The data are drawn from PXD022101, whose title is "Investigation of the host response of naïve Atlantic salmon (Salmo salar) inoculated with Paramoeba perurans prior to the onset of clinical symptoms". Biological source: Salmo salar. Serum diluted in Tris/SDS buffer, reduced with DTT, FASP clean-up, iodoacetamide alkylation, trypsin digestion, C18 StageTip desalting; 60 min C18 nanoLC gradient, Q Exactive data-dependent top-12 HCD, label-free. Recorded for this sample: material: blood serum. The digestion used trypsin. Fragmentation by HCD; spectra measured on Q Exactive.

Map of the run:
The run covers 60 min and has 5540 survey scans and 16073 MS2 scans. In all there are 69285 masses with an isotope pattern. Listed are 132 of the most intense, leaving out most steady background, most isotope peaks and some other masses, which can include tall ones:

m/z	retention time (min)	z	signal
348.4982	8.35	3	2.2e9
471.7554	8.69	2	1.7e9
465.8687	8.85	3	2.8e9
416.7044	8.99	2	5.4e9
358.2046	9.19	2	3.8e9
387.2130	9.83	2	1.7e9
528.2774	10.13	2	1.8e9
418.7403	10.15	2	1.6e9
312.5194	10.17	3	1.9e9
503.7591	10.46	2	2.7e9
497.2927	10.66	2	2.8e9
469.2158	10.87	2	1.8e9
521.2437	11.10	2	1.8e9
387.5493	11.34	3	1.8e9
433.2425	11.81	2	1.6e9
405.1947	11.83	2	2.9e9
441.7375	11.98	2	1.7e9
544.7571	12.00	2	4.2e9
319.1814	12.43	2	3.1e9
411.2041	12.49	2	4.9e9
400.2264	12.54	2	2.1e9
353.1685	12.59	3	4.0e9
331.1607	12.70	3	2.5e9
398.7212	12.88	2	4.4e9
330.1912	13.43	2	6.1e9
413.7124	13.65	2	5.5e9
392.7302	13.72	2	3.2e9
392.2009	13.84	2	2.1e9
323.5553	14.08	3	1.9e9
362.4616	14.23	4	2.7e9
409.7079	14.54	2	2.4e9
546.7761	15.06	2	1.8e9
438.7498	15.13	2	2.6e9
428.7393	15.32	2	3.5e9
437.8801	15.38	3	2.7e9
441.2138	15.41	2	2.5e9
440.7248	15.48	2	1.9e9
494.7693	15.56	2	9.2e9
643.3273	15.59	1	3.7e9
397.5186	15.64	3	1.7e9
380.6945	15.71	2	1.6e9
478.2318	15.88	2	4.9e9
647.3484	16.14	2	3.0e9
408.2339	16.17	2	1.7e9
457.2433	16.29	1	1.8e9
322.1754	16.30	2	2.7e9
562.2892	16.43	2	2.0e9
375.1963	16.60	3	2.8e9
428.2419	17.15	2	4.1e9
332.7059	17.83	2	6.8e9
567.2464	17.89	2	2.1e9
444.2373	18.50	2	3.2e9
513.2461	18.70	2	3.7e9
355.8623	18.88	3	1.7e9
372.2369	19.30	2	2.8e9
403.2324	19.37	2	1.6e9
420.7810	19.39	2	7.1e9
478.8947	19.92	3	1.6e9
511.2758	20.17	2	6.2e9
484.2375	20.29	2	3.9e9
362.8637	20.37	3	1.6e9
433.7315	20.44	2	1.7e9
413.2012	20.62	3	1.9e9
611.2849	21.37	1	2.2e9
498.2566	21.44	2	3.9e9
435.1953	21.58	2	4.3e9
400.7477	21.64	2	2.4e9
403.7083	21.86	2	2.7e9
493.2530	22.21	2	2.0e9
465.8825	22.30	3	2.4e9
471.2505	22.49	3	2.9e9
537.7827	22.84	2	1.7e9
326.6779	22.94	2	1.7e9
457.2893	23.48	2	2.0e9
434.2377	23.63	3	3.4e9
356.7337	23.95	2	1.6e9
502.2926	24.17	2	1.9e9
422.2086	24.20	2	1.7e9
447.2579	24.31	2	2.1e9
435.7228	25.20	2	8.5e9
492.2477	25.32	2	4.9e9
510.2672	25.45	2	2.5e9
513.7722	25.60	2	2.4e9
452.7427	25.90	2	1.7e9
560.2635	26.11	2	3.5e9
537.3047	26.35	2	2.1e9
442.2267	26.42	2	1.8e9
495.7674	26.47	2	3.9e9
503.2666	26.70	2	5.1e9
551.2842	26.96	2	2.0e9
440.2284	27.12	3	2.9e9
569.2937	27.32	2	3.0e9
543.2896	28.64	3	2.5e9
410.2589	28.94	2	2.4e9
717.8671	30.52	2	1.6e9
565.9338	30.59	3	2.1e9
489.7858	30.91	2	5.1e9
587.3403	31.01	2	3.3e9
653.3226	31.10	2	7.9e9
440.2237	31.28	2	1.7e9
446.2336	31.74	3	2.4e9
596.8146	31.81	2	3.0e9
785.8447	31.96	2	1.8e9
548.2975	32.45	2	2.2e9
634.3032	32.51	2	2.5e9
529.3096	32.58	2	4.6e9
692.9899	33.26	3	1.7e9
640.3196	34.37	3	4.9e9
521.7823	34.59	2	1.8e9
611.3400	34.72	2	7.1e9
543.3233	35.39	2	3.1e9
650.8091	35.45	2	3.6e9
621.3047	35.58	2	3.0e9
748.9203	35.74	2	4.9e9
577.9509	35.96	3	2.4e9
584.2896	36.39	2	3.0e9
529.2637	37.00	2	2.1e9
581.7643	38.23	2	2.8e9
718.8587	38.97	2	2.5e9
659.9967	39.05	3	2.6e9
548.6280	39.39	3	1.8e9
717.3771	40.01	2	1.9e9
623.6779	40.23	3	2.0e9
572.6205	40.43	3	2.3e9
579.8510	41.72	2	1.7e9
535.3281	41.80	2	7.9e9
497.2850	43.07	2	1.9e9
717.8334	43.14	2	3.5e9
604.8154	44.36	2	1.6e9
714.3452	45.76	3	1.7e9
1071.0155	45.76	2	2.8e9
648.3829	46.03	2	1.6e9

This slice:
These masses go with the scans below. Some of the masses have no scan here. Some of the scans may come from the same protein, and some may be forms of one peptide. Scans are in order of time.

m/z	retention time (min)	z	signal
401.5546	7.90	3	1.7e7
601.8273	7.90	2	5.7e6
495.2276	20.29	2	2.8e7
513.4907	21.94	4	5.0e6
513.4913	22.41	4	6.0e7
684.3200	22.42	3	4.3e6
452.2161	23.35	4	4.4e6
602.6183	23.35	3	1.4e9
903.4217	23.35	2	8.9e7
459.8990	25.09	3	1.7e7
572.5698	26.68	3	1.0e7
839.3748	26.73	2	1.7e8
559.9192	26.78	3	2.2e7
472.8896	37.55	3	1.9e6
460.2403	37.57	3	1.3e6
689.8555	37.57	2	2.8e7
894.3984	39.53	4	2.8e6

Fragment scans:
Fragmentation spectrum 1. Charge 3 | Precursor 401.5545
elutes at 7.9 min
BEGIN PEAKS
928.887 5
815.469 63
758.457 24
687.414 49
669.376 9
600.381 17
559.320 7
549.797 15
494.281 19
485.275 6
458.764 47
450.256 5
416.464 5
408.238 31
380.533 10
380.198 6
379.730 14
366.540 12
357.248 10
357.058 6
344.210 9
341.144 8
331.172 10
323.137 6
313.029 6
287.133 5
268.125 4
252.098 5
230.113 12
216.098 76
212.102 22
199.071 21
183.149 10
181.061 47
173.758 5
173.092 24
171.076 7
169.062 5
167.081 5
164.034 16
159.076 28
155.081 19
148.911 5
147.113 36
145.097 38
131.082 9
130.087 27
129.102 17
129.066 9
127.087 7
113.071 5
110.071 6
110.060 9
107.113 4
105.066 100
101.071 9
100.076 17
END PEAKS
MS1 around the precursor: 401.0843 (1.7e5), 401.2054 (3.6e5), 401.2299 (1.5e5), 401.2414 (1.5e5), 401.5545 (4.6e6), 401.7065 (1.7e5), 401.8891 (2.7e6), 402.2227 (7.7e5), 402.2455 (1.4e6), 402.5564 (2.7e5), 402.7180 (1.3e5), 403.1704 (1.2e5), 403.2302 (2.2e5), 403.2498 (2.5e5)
Peak identities:
y1: 147.113
y3: 357.248
y5: 600.381
y6: 687.414
y6(2+): 344.210
y7: 758.457
y7(2+): 379.730
y8: 815.469
y8(2+): 408.238
y9(2+): 458.764
y10(2+): 494.281
b2: 216.098
b3: 287.133
y1-H2O: 129.102
y1-NH3: 130.087
y10-H2O(2+): 485.275
y11-NH3(2+): 549.797
b2-NH3: 199.071
internal-GA: 129.066
internal-TG-CO: 131.082
internal-AT-CO: 145.097
internal-AT-H2O: 155.081
internal-TG: 159.076
internal-AT: 173.092
internal-ATG-H2O: 212.102
internal-ATG: 230.113
internal-SSR: 331.172
imm. Q: 101.071
Best candidate: SQATGASSRPIK
Probability correct: 0.99
Runners-up: n/a

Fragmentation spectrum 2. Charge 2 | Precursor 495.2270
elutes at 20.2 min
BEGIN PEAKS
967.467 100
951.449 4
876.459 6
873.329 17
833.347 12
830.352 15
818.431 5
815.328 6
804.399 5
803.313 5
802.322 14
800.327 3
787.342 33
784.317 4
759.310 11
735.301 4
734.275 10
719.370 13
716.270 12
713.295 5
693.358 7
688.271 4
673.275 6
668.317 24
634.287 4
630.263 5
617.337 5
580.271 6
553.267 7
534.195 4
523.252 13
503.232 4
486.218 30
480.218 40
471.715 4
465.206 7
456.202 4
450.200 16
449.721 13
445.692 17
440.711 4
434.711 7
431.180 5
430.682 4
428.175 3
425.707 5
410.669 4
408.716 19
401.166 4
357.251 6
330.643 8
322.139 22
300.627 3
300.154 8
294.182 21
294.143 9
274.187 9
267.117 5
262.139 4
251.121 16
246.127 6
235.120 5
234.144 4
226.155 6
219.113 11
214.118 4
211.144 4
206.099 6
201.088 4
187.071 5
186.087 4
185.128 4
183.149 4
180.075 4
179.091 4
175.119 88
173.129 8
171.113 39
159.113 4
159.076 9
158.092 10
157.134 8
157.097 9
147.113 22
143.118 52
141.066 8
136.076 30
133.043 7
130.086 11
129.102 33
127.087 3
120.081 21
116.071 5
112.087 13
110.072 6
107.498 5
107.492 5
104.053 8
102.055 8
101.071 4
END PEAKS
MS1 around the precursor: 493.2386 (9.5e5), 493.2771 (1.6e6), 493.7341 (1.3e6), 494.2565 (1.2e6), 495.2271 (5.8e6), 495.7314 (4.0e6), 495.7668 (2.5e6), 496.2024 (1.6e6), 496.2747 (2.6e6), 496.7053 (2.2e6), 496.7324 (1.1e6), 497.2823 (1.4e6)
Peak identities:
y1: 175.119
y2: 274.187
y5: 668.317
y7(2+): 445.692
b2: 171.113
b3: 322.139
b6: 716.270
b7: 815.328
y1-NH3: 158.092
y4-H2O: 503.232
y6-NH3: 802.322
y6-H2O(2+): 401.166
a2: 143.118
a3: 294.143
a6: 688.271
a7: 787.342
p-H2O(2+): 486.218
imm. R-NH3: 112.087
imm. F: 120.081
imm. C(cam): 133.043
Best candidate: VAEFSC(+57.02)VR, carrying a sodium ion in place of a proton (+21.982 Da) at an undetermined site
Probability correct: 0.90
Runners-up: n/a

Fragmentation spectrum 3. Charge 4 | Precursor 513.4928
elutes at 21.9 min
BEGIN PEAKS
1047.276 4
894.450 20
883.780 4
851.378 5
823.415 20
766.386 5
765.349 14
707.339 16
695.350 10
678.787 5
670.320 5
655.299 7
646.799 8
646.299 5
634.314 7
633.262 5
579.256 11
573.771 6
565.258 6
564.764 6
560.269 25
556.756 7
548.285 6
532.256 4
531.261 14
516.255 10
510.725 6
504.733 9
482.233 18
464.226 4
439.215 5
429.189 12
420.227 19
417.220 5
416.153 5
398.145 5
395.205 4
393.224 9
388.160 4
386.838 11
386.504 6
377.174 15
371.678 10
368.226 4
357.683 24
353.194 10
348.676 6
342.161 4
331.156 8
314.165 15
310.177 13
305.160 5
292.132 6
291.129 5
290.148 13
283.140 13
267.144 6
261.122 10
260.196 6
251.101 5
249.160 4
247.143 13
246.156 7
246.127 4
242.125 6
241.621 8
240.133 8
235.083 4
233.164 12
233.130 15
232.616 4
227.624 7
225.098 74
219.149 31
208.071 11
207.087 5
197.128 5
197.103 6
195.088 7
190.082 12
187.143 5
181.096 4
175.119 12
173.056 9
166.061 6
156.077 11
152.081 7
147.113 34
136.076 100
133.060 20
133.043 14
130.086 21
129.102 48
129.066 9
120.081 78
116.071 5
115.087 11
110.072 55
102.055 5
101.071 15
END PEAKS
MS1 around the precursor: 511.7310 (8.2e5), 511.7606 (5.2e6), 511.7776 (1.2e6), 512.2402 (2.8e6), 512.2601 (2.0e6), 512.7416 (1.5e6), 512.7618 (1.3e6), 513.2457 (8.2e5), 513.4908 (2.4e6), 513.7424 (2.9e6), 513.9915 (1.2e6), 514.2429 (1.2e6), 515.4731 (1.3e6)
Peak identities:
y1: 147.113
y2: 260.196
y3: 420.227
y4: 548.285
y5: 695.350
y6: 766.386
y7: 823.415
y8: 894.450
y9(2+): 516.255
y10(2+): 573.771
y11(2+): 655.299
b2: 225.098
b3: 353.194
b4: 482.233
b4(2+): 241.621
b5(2+): 290.148
b6(2+): 371.678
b8(2+): 510.725
b9(2+): 579.256
b9(3+): 386.504
b11(3+): 429.189
y1-H2O: 129.102
y1-NH3: 130.086
y4-NH3: 531.261
y8-NH3(2+): 439.215
y10-H2O(2+): 564.764
y10-NH3(2+): 565.258
y11-H2O(2+): 646.299
b2-H2O: 207.087
b4-H2O: 464.226
b4-H2O(2+): 232.616
a2: 197.103
internal-AG: 129.066
internal-PY-CO: 233.130
internal-PY: 261.122
internal-HKE: 395.205
internal-YDH: 416.153
imm. Q: 101.071
imm. E: 102.055
imm. H: 110.072
imm. F: 120.081
imm. C(cam): 133.043
imm. Y: 136.076
Best candidate: SHKEPYYDHAGAFQC(+57.02)LK
Probability correct: 0.99
Runners-up: n/a

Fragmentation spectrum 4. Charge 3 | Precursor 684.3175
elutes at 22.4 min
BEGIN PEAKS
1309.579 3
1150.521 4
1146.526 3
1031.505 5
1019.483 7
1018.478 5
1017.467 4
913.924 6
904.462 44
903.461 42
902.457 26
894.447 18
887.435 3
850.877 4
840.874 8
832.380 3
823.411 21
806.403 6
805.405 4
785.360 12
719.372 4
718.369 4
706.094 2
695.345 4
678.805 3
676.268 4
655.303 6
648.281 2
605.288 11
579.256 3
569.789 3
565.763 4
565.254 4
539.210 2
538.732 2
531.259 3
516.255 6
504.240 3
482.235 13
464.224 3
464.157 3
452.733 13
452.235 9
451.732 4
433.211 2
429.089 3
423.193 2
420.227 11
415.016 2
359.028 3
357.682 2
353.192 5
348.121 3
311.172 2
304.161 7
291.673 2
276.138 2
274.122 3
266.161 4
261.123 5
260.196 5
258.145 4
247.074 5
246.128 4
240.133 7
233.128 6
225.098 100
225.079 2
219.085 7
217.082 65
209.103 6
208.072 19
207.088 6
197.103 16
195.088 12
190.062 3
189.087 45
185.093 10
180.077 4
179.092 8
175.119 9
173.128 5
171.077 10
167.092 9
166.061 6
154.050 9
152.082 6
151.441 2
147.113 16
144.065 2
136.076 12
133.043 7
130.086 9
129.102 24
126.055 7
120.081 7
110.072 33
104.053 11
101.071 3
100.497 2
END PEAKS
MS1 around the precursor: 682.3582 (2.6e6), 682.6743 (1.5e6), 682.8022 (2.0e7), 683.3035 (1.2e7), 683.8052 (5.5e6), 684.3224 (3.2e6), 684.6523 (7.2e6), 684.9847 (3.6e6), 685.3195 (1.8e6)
The same neutral mass as scan 3, in a different charge state and at about the same time. The peaks in common include that scan's y1, y2, y3, y5, y7, y8, y9(2+) and y11(2+).
Peak identities:
y1: 147.113
y2: 260.196
y3: 420.227
y5: 695.345
y7: 823.411
y8: 894.447
y9: 1031.505
y9(2+): 516.255
y10: 1146.526
y11(2+): 655.303
y13(2+): 785.360
y15(2+): 913.924
b2: 225.098
b3: 353.192
b4: 482.235
b9(2+): 579.256
b12(2+): 678.805
y1-H2O: 129.102
y1-NH3: 130.086
y4-NH3: 531.259
y10-NH3(2+): 565.254
y14-H2O(2+): 840.874
b2-H2O: 207.088
b4-H2O: 464.224
a2: 197.103
internal-PYYD: 539.210
internal-PYYDH: 676.268
imm. Q: 101.071
imm. H: 110.072
imm. F: 120.081
imm. C(cam): 133.043
imm. Y: 136.076
Best candidate: SHKEPYYDHAGAFQC(+57.02)LK
Probability correct: 0.99
Runners-up: n/a
Apparently also in the isolation window: SEMDPSITAEER [z=2] - y1 175.119, b2 217.082, y2 304.161, b3 348.121, y4 504.240, y5 605.288, y6 718.369, y7 805.405, y8 902.457

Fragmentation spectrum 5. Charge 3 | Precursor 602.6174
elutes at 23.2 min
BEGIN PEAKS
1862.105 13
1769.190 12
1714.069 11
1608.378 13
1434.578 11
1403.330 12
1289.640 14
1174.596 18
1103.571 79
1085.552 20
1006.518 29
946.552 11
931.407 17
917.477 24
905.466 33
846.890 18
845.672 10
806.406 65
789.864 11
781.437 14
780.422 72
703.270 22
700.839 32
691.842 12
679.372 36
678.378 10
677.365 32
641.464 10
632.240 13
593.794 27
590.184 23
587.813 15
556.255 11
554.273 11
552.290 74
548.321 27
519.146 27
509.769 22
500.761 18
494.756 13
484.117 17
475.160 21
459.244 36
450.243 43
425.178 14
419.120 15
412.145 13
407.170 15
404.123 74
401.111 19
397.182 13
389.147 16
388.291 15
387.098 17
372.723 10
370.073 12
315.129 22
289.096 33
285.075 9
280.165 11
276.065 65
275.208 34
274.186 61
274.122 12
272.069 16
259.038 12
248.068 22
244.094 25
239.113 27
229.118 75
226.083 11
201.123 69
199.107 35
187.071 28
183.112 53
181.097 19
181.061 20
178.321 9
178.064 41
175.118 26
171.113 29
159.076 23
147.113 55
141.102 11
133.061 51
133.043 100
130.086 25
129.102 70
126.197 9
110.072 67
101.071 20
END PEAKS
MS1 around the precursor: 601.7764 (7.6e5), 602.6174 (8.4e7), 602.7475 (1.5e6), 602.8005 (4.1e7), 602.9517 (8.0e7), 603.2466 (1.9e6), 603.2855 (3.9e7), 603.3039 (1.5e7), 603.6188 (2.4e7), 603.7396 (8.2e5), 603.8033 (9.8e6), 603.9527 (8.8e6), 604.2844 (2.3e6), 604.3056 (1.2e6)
Peak identities:
y1: 147.113
y2: 275.208
y3: 388.291
y4: 548.321
y5: 677.365
y6: 806.406
y7: 905.466
y8: 1006.518
y9: 1103.571
y9(2+): 552.290
y10: 1174.596
y10(2+): 587.813
y11: 1289.640
y14(2+): 846.890
b2: 229.118
b3: 389.147
b5: 632.240
b6: 703.270
y1-H2O: 129.102
y1-NH3: 130.086
y8-H2O(2+): 494.756
y9-H2O: 1085.552
y12-NH3(2+): 700.839
a2: 201.123
internal-QDA: 315.129
internal-EEC(+57.02)-H2O: 401.111
internal-DC(+57.02)Q: 404.123
internal-EEC(+57.02): 419.120
internal-C(+57.02)QDA: 475.160
internal-DC(+57.02)QD: 519.146
imm. Q: 101.071
imm. C(cam): 133.043
Best candidate: IDC(+57.02)QDAPTVEEC(+57.02)IKK
Probability correct: 0.99
Runners-up: n/a
Apparently also in the isolation window: DATHTYLEVR [z=2] - y1 175.118, b2 187.071, y2 274.186, b4 425.178, y5 679.372, y6 780.422, y7 917.477, b8 931.407

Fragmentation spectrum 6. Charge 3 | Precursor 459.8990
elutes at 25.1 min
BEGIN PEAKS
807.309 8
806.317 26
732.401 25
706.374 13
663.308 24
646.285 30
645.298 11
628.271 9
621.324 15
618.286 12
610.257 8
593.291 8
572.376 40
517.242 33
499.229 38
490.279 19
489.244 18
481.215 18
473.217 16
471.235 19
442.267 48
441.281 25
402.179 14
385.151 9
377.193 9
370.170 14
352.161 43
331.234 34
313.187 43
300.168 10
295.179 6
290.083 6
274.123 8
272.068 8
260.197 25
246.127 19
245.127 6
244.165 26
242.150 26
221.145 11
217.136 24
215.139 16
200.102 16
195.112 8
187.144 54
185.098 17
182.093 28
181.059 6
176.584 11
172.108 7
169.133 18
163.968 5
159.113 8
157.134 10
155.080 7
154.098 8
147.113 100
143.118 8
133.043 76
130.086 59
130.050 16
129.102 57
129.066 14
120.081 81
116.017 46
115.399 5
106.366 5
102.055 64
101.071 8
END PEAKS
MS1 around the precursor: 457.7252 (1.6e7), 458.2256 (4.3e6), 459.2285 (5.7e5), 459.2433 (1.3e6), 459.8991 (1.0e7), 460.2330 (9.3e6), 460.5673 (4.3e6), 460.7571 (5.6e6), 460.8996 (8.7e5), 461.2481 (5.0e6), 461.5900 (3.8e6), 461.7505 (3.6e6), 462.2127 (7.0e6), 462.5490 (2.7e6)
Peak identities:
y1: 147.113
y2: 260.197
y3: 331.234
y5: 572.376
y6: 732.401
b4: 370.170
b5: 517.242
b6: 646.285
b7: 806.317
y1-H2O: 129.102
y1-NH3: 130.086
y4-H2O: 441.281
y4-NH3: 442.267
b4-H2O: 352.161
b4-H2O(2+): 176.584
b5-H2O: 499.229
b6-H2O: 628.271
a5: 489.244
a6: 618.286
internal-IQA: 313.187
internal-C(+57.02)IQ: 402.179
internal-C(+57.02)IQA: 473.217
imm. Q: 101.071
imm. E: 102.055
imm. F: 120.081
imm. C(cam): 133.043
Best candidate: KD(-18.01)GSFEC(+57.02)IQAIK
Probability correct: 0.60
Runners-up: KDGS(-18.01)FEC(+57.02)IQAIK 0.30

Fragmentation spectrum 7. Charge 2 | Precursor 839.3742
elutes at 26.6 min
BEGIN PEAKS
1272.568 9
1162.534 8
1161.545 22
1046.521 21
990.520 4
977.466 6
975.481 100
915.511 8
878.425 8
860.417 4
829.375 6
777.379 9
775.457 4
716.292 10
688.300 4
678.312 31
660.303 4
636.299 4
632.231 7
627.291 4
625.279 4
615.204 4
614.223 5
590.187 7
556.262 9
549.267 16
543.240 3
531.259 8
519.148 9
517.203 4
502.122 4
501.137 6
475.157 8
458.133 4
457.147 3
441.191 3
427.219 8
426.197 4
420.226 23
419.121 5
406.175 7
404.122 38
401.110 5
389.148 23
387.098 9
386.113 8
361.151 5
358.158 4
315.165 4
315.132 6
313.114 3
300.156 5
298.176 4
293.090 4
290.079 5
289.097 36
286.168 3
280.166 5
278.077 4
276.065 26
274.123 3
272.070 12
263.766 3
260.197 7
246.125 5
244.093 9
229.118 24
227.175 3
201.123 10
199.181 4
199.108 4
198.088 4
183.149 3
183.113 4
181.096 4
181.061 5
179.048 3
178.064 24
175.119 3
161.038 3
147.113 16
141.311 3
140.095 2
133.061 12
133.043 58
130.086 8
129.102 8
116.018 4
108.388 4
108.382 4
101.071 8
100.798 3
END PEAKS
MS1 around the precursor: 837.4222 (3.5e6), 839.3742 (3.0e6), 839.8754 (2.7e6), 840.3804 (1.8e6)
Against scan 5, the neutral mass is about 128.10 Da lighter. The peaks in common include scan 5's b2, b3, b5 and y1. Shifted by that mass: that scan's y3 to 260.197 (y2 here), y4 to 420.226 (y3 here), y5 to 549.267 (y4 here), y6 to 678.312 (y5 here), y7 to 777.379 (y6 here).
Peak identities:
y1: 147.113
y2: 260.197
y3: 420.226
y4: 549.267
y5: 678.312
y6: 777.379
y7: 878.425
y8: 975.481
y9: 1046.521
y10: 1161.545
b2: 229.118
b3: 389.148
b4: 517.203
b5: 632.231
y1-H2O: 129.102
y1-NH3: 130.086
y4-H2O: 531.259
y5-H2O: 660.303
y7-H2O: 860.417
y11-NH3: 1272.568
y11-H2O(2+): 636.299
b5-H2O: 614.223
b5-NH3: 615.204
a2: 201.123
a3: 361.151
internal-PT-H2O: 181.096
internal-PT: 199.108
internal-QD: 244.093
internal-C(+57.02)I-CO: 246.125
internal-EC(+57.02)-H2O: 272.070
internal-C(+57.02)I: 274.123
internal-DC(+57.02): 276.065
internal-PTV-H2O: 280.166
internal-C(+57.02)Q: 289.097
internal-EC(+57.02): 290.079
internal-PTV: 298.176
internal-QDA: 315.132
internal-VEE: 358.158
internal-EEC(+57.02)-H2O: 401.110
internal-DC(+57.02)Q: 404.122
internal-EEC(+57.02): 419.121
internal-PTVE: 427.219
internal-C(+57.02)QDA: 475.157
internal-DC(+57.02)QD: 519.148
internal-PTVEE: 556.262
internal-PTVEEC(+57.02): 716.292
imm. Q: 101.071
imm. C(cam): 133.043
Best candidate: IDC(+57.02)QDAPTVEEC(+57.02)IK
Probability correct: 0.99
Runners-up: n/a

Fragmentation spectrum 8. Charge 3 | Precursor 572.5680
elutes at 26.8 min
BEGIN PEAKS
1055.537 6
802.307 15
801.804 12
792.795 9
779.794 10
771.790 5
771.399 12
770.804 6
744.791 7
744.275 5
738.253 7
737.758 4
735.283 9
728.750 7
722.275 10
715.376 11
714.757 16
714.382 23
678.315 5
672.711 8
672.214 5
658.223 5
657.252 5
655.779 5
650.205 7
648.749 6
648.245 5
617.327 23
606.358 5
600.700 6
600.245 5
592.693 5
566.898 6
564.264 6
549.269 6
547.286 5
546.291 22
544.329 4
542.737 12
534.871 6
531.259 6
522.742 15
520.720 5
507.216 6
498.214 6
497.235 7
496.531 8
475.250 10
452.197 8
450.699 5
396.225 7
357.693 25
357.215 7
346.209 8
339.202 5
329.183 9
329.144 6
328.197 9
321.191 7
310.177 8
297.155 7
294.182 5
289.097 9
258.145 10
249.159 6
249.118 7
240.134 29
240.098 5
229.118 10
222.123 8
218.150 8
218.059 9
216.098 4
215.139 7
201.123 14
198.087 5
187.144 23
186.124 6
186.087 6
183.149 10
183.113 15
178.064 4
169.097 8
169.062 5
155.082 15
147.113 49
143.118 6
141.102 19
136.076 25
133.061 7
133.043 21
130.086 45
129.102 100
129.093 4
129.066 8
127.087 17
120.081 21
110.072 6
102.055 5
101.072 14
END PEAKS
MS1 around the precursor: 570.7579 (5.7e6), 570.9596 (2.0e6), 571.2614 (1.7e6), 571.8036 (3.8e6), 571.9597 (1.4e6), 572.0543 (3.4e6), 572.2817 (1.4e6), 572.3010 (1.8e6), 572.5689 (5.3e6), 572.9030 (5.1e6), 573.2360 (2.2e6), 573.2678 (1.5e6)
Relative to scan 7, the neutral mass is about 37.95 Da heavier. The peaks in common include scan 7's b2, y1 and y4.
Peak identities:
y1: 147.113
y4: 549.269
y8(2+): 507.216
y9(2+): 542.737
y10(2+): 600.245
y12(3+): 496.531
y13(2+): 801.804
y13(3+): 534.871
b2: 229.118
y1-H2O: 129.102
y1-NH3: 130.086
y4-H2O: 531.259
y8-H2O(2+): 498.214
y12-H2O(2+): 735.283
y13-H2O(2+): 792.795
a2: 201.123
p-NH3(3+): 566.898
imm. Q: 101.072
imm. E: 102.055
imm. C(cam): 133.043
y13(2+)+i: 802.307
Best candidate: IDC(+57.02)QDAPTVEEC(+57.02)IK with a calcium ion in place of two protons (+37.947 Da); the site is not settled
Probability correct: 0.90
Runners-up: n/a

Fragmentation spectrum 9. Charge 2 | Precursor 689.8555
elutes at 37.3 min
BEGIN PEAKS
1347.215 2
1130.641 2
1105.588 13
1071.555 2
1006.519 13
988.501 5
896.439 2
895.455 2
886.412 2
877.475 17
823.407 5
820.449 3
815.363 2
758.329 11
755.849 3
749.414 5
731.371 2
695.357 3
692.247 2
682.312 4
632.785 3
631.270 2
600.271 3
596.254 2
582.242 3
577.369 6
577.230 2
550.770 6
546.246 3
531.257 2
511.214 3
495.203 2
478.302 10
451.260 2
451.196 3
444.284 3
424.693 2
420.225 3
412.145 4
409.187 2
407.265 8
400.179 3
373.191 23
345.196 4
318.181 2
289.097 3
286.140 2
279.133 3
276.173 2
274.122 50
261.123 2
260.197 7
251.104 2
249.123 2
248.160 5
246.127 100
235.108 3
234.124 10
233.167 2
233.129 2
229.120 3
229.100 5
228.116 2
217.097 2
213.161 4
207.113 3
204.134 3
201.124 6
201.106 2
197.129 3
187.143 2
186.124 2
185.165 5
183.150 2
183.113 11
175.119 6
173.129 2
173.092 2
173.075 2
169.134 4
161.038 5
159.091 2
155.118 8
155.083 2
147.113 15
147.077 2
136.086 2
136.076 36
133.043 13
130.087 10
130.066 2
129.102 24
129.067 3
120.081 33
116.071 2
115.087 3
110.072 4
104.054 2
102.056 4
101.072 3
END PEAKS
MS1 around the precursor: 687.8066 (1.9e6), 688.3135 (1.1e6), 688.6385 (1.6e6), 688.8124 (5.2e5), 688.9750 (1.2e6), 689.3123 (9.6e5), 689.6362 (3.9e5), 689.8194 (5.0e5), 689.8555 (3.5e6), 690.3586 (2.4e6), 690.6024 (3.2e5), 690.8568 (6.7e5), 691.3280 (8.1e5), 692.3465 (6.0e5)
Peak identities:
y1: 147.113
y2: 260.197
y3: 407.265
y4: 478.302
y5: 577.369
y7: 749.414
y8: 820.449
y9: 877.475
y10: 1006.519
y11: 1105.588
b2: 274.122
b3: 373.191
y1-H2O: 129.102
y1-NH3: 130.087
y10-H2O: 988.501
a1: 133.043
a2: 246.127
a3: 345.196
internal-GA-CO: 101.072
internal-GA: 129.067
internal-LV-CO: 185.165
internal-VE-CO: 201.124
internal-LV: 213.161
internal-VE: 229.120
internal-VEG: 286.140
internal-VAF: 318.181
imm. E: 102.056
imm. F: 120.081
Best candidate: C(+57.02)LVEGAGDVAFIK
Probability correct: 0.99
Runners-up: n/a

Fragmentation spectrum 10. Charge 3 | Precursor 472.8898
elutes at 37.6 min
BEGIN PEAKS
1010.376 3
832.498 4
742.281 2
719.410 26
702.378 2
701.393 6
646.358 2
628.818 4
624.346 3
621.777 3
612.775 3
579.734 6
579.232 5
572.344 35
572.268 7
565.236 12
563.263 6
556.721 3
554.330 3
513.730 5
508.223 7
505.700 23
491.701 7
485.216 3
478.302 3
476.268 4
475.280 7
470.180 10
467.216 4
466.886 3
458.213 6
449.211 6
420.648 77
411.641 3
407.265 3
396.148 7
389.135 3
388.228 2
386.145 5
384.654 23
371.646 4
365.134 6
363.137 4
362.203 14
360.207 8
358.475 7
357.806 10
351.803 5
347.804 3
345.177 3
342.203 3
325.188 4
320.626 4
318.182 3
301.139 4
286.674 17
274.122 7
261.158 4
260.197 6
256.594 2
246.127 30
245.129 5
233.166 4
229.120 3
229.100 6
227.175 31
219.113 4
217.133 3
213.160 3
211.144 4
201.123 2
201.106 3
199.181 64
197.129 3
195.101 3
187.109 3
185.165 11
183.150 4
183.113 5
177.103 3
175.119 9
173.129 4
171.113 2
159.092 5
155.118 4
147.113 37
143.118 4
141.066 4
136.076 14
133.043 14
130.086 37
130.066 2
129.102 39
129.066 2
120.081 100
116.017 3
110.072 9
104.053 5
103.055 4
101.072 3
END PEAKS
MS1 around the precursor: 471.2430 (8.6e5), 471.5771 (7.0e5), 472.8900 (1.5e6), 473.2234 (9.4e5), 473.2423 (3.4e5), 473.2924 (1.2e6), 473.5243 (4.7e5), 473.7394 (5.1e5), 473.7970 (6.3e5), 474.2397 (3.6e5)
Compared with scan 9, this peptide measures about 37.95 Da heavier. Shared peaks include scan 9's b2, y1, y2, y3 and y4.
Peak identities:
y1: 147.113
y2: 260.197
y3: 407.265
y4: 478.302
y9(2+): 458.213
y11(2+): 572.268
y12(2+): 628.818
b2: 274.122
b10: 1010.376
y1-H2O: 129.102
y1-NH3: 130.086
y9-H2O(2+): 449.211
y10-H2O(2+): 513.730
y11-H2O(2+): 563.263
a1: 133.043
a2: 246.127
p-H2O(3+): 466.886
p-NH3(3+): 467.216
internal-VAF: 318.182
internal-LVE: 342.203
imm. F: 120.081
Best candidate: C(+57.02)LVEGAGDVAFIK with a calcium ion in place of two protons (+37.947 Da) (unlocalised)
Probability correct: 0.90
Runners-up: n/a

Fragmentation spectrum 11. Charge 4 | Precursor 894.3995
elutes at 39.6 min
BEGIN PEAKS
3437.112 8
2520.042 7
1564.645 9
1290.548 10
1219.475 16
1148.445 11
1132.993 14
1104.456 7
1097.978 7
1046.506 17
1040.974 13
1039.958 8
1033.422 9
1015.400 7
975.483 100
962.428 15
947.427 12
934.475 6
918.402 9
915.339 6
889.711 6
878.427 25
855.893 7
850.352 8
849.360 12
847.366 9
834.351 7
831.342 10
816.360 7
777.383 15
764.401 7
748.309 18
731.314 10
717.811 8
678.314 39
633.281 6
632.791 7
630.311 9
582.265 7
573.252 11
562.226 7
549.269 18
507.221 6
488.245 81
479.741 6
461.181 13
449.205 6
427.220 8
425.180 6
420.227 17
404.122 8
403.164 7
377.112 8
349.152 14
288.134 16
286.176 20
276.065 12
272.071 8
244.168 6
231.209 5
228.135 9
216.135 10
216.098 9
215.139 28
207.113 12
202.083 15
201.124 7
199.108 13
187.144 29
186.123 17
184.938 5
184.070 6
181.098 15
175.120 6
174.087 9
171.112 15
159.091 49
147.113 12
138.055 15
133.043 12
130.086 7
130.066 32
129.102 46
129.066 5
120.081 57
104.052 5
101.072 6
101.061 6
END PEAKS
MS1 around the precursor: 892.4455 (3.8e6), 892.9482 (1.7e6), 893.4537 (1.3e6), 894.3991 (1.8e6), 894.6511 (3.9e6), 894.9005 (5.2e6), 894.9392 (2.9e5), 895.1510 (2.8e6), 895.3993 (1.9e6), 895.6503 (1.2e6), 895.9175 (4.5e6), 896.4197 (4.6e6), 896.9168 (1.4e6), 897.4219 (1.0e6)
Against scan 7, the neutral mass is about 1896.84 Da heavier. Shared peaks include that scan's y1, y3, y4, y5, y6, y7, y8 and y9.
Peak identities:
y1: 147.113
y3: 420.227
y4: 549.269
y5: 678.314
y6: 777.383
y7: 878.427
y8: 975.483
y8(2+): 488.245
y9: 1046.506
y13: 1564.645
y18(2+): 1039.958
y20(2+): 1132.993
b2: 186.123
b4: 461.181
b5: 562.226
b6: 748.309
b7: 849.360
b7(2+): 425.180
b8: 962.428
b10(2+): 582.265
b17(3+): 633.281
y1-H2O: 129.102
y1-NH3: 130.086
b7-H2O: 831.342
b10-H2O(2+): 573.252
internal-PT-CO: 171.112
internal-NS-CO: 174.087
internal-PT-H2O: 181.098
internal-NS-H2O: 184.070
internal-TI-CO: 187.144
internal-PT: 199.108
internal-TV: 201.124
internal-NS: 202.083
internal-TI: 215.139
internal-SK: 216.135
internal-IN: 228.135
internal-C(+57.02)D: 276.065
internal-TW: 288.134
internal-NSF: 349.152
internal-C(+57.02)DT: 377.112
internal-DTW: 403.164
internal-DC(+57.02)Q: 404.122
internal-PTVE: 427.220
imm. Q: 101.072
imm. F: 120.081
imm. C(cam): 133.043
imm. W: 159.091
Best candidate: GKC(+57.02)DTWTINSFADGESKIDC(+57.02)QDAPTVEEC(+57.02)IK
Probability correct: 0.99
Runners-up: n/a

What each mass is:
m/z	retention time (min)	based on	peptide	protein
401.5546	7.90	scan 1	SQATGASSRPIK	a variant or close relative of tf1
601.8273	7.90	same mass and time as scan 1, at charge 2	SQATGASSRPIK	a variant or close relative of tf1
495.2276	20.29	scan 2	VAEFSC(+57.02)VR and a sodium ion in place of a proton (+21.982 Da), position not fixed by the fragments	tf1 (or a close relative)
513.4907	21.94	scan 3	SHKEPYYDHAGAFQC(+57.02)LK	a variant or close relative of tf1
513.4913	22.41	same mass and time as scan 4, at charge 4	SHKEPYYDHAGAFQC(+57.02)LK	a variant or close relative of tf1
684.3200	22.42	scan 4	SHKEPYYDHAGAFQC(+57.02)LK	a variant or close relative of tf1
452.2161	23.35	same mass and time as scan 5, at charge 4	IDC(+57.02)QDAPTVEEC(+57.02)IKK	a variant or close relative of tf1
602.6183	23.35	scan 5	IDC(+57.02)QDAPTVEEC(+57.02)IKK	a variant or close relative of tf1
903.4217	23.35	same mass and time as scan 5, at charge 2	IDC(+57.02)QDAPTVEEC(+57.02)IKK	a variant or close relative of tf1
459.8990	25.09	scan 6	KD(-18.01)GSFEC(+57.02)IQAIK (site uncertain)	tf1 (or a close relative)
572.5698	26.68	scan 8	IDC(+57.02)QDAPTVEEC(+57.02)IK with a calcium ion in place of two protons (+37.947 Da) (unlocalised)	a variant or close relative of tf1
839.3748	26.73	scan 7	IDC(+57.02)QDAPTVEEC(+57.02)IK	a variant or close relative of tf1
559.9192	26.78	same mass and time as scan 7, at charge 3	IDC(+57.02)QDAPTVEEC(+57.02)IK	a variant or close relative of tf1
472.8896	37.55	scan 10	C(+57.02)LVEGAGDVAFIK, carrying a calcium ion in place of two protons (+37.947 Da) at an undetermined site	a variant or close relative of tf1
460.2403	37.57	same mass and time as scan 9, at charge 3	C(+57.02)LVEGAGDVAFIK	a variant or close relative of tf1
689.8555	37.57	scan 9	C(+57.02)LVEGAGDVAFIK	a variant or close relative of tf1
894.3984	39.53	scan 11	GKC(+57.02)DTWTINSFADGESKIDC(+57.02)QDAPTVEEC(+57.02)IK	a variant or close relative of tf1

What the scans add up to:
- Scans 1, 2, 3, 4, 5, 6, 7, 8, 9, 10 and 11: 8 peptides of Serotransferrin-1 (tf1, P80426) or of its close relatives.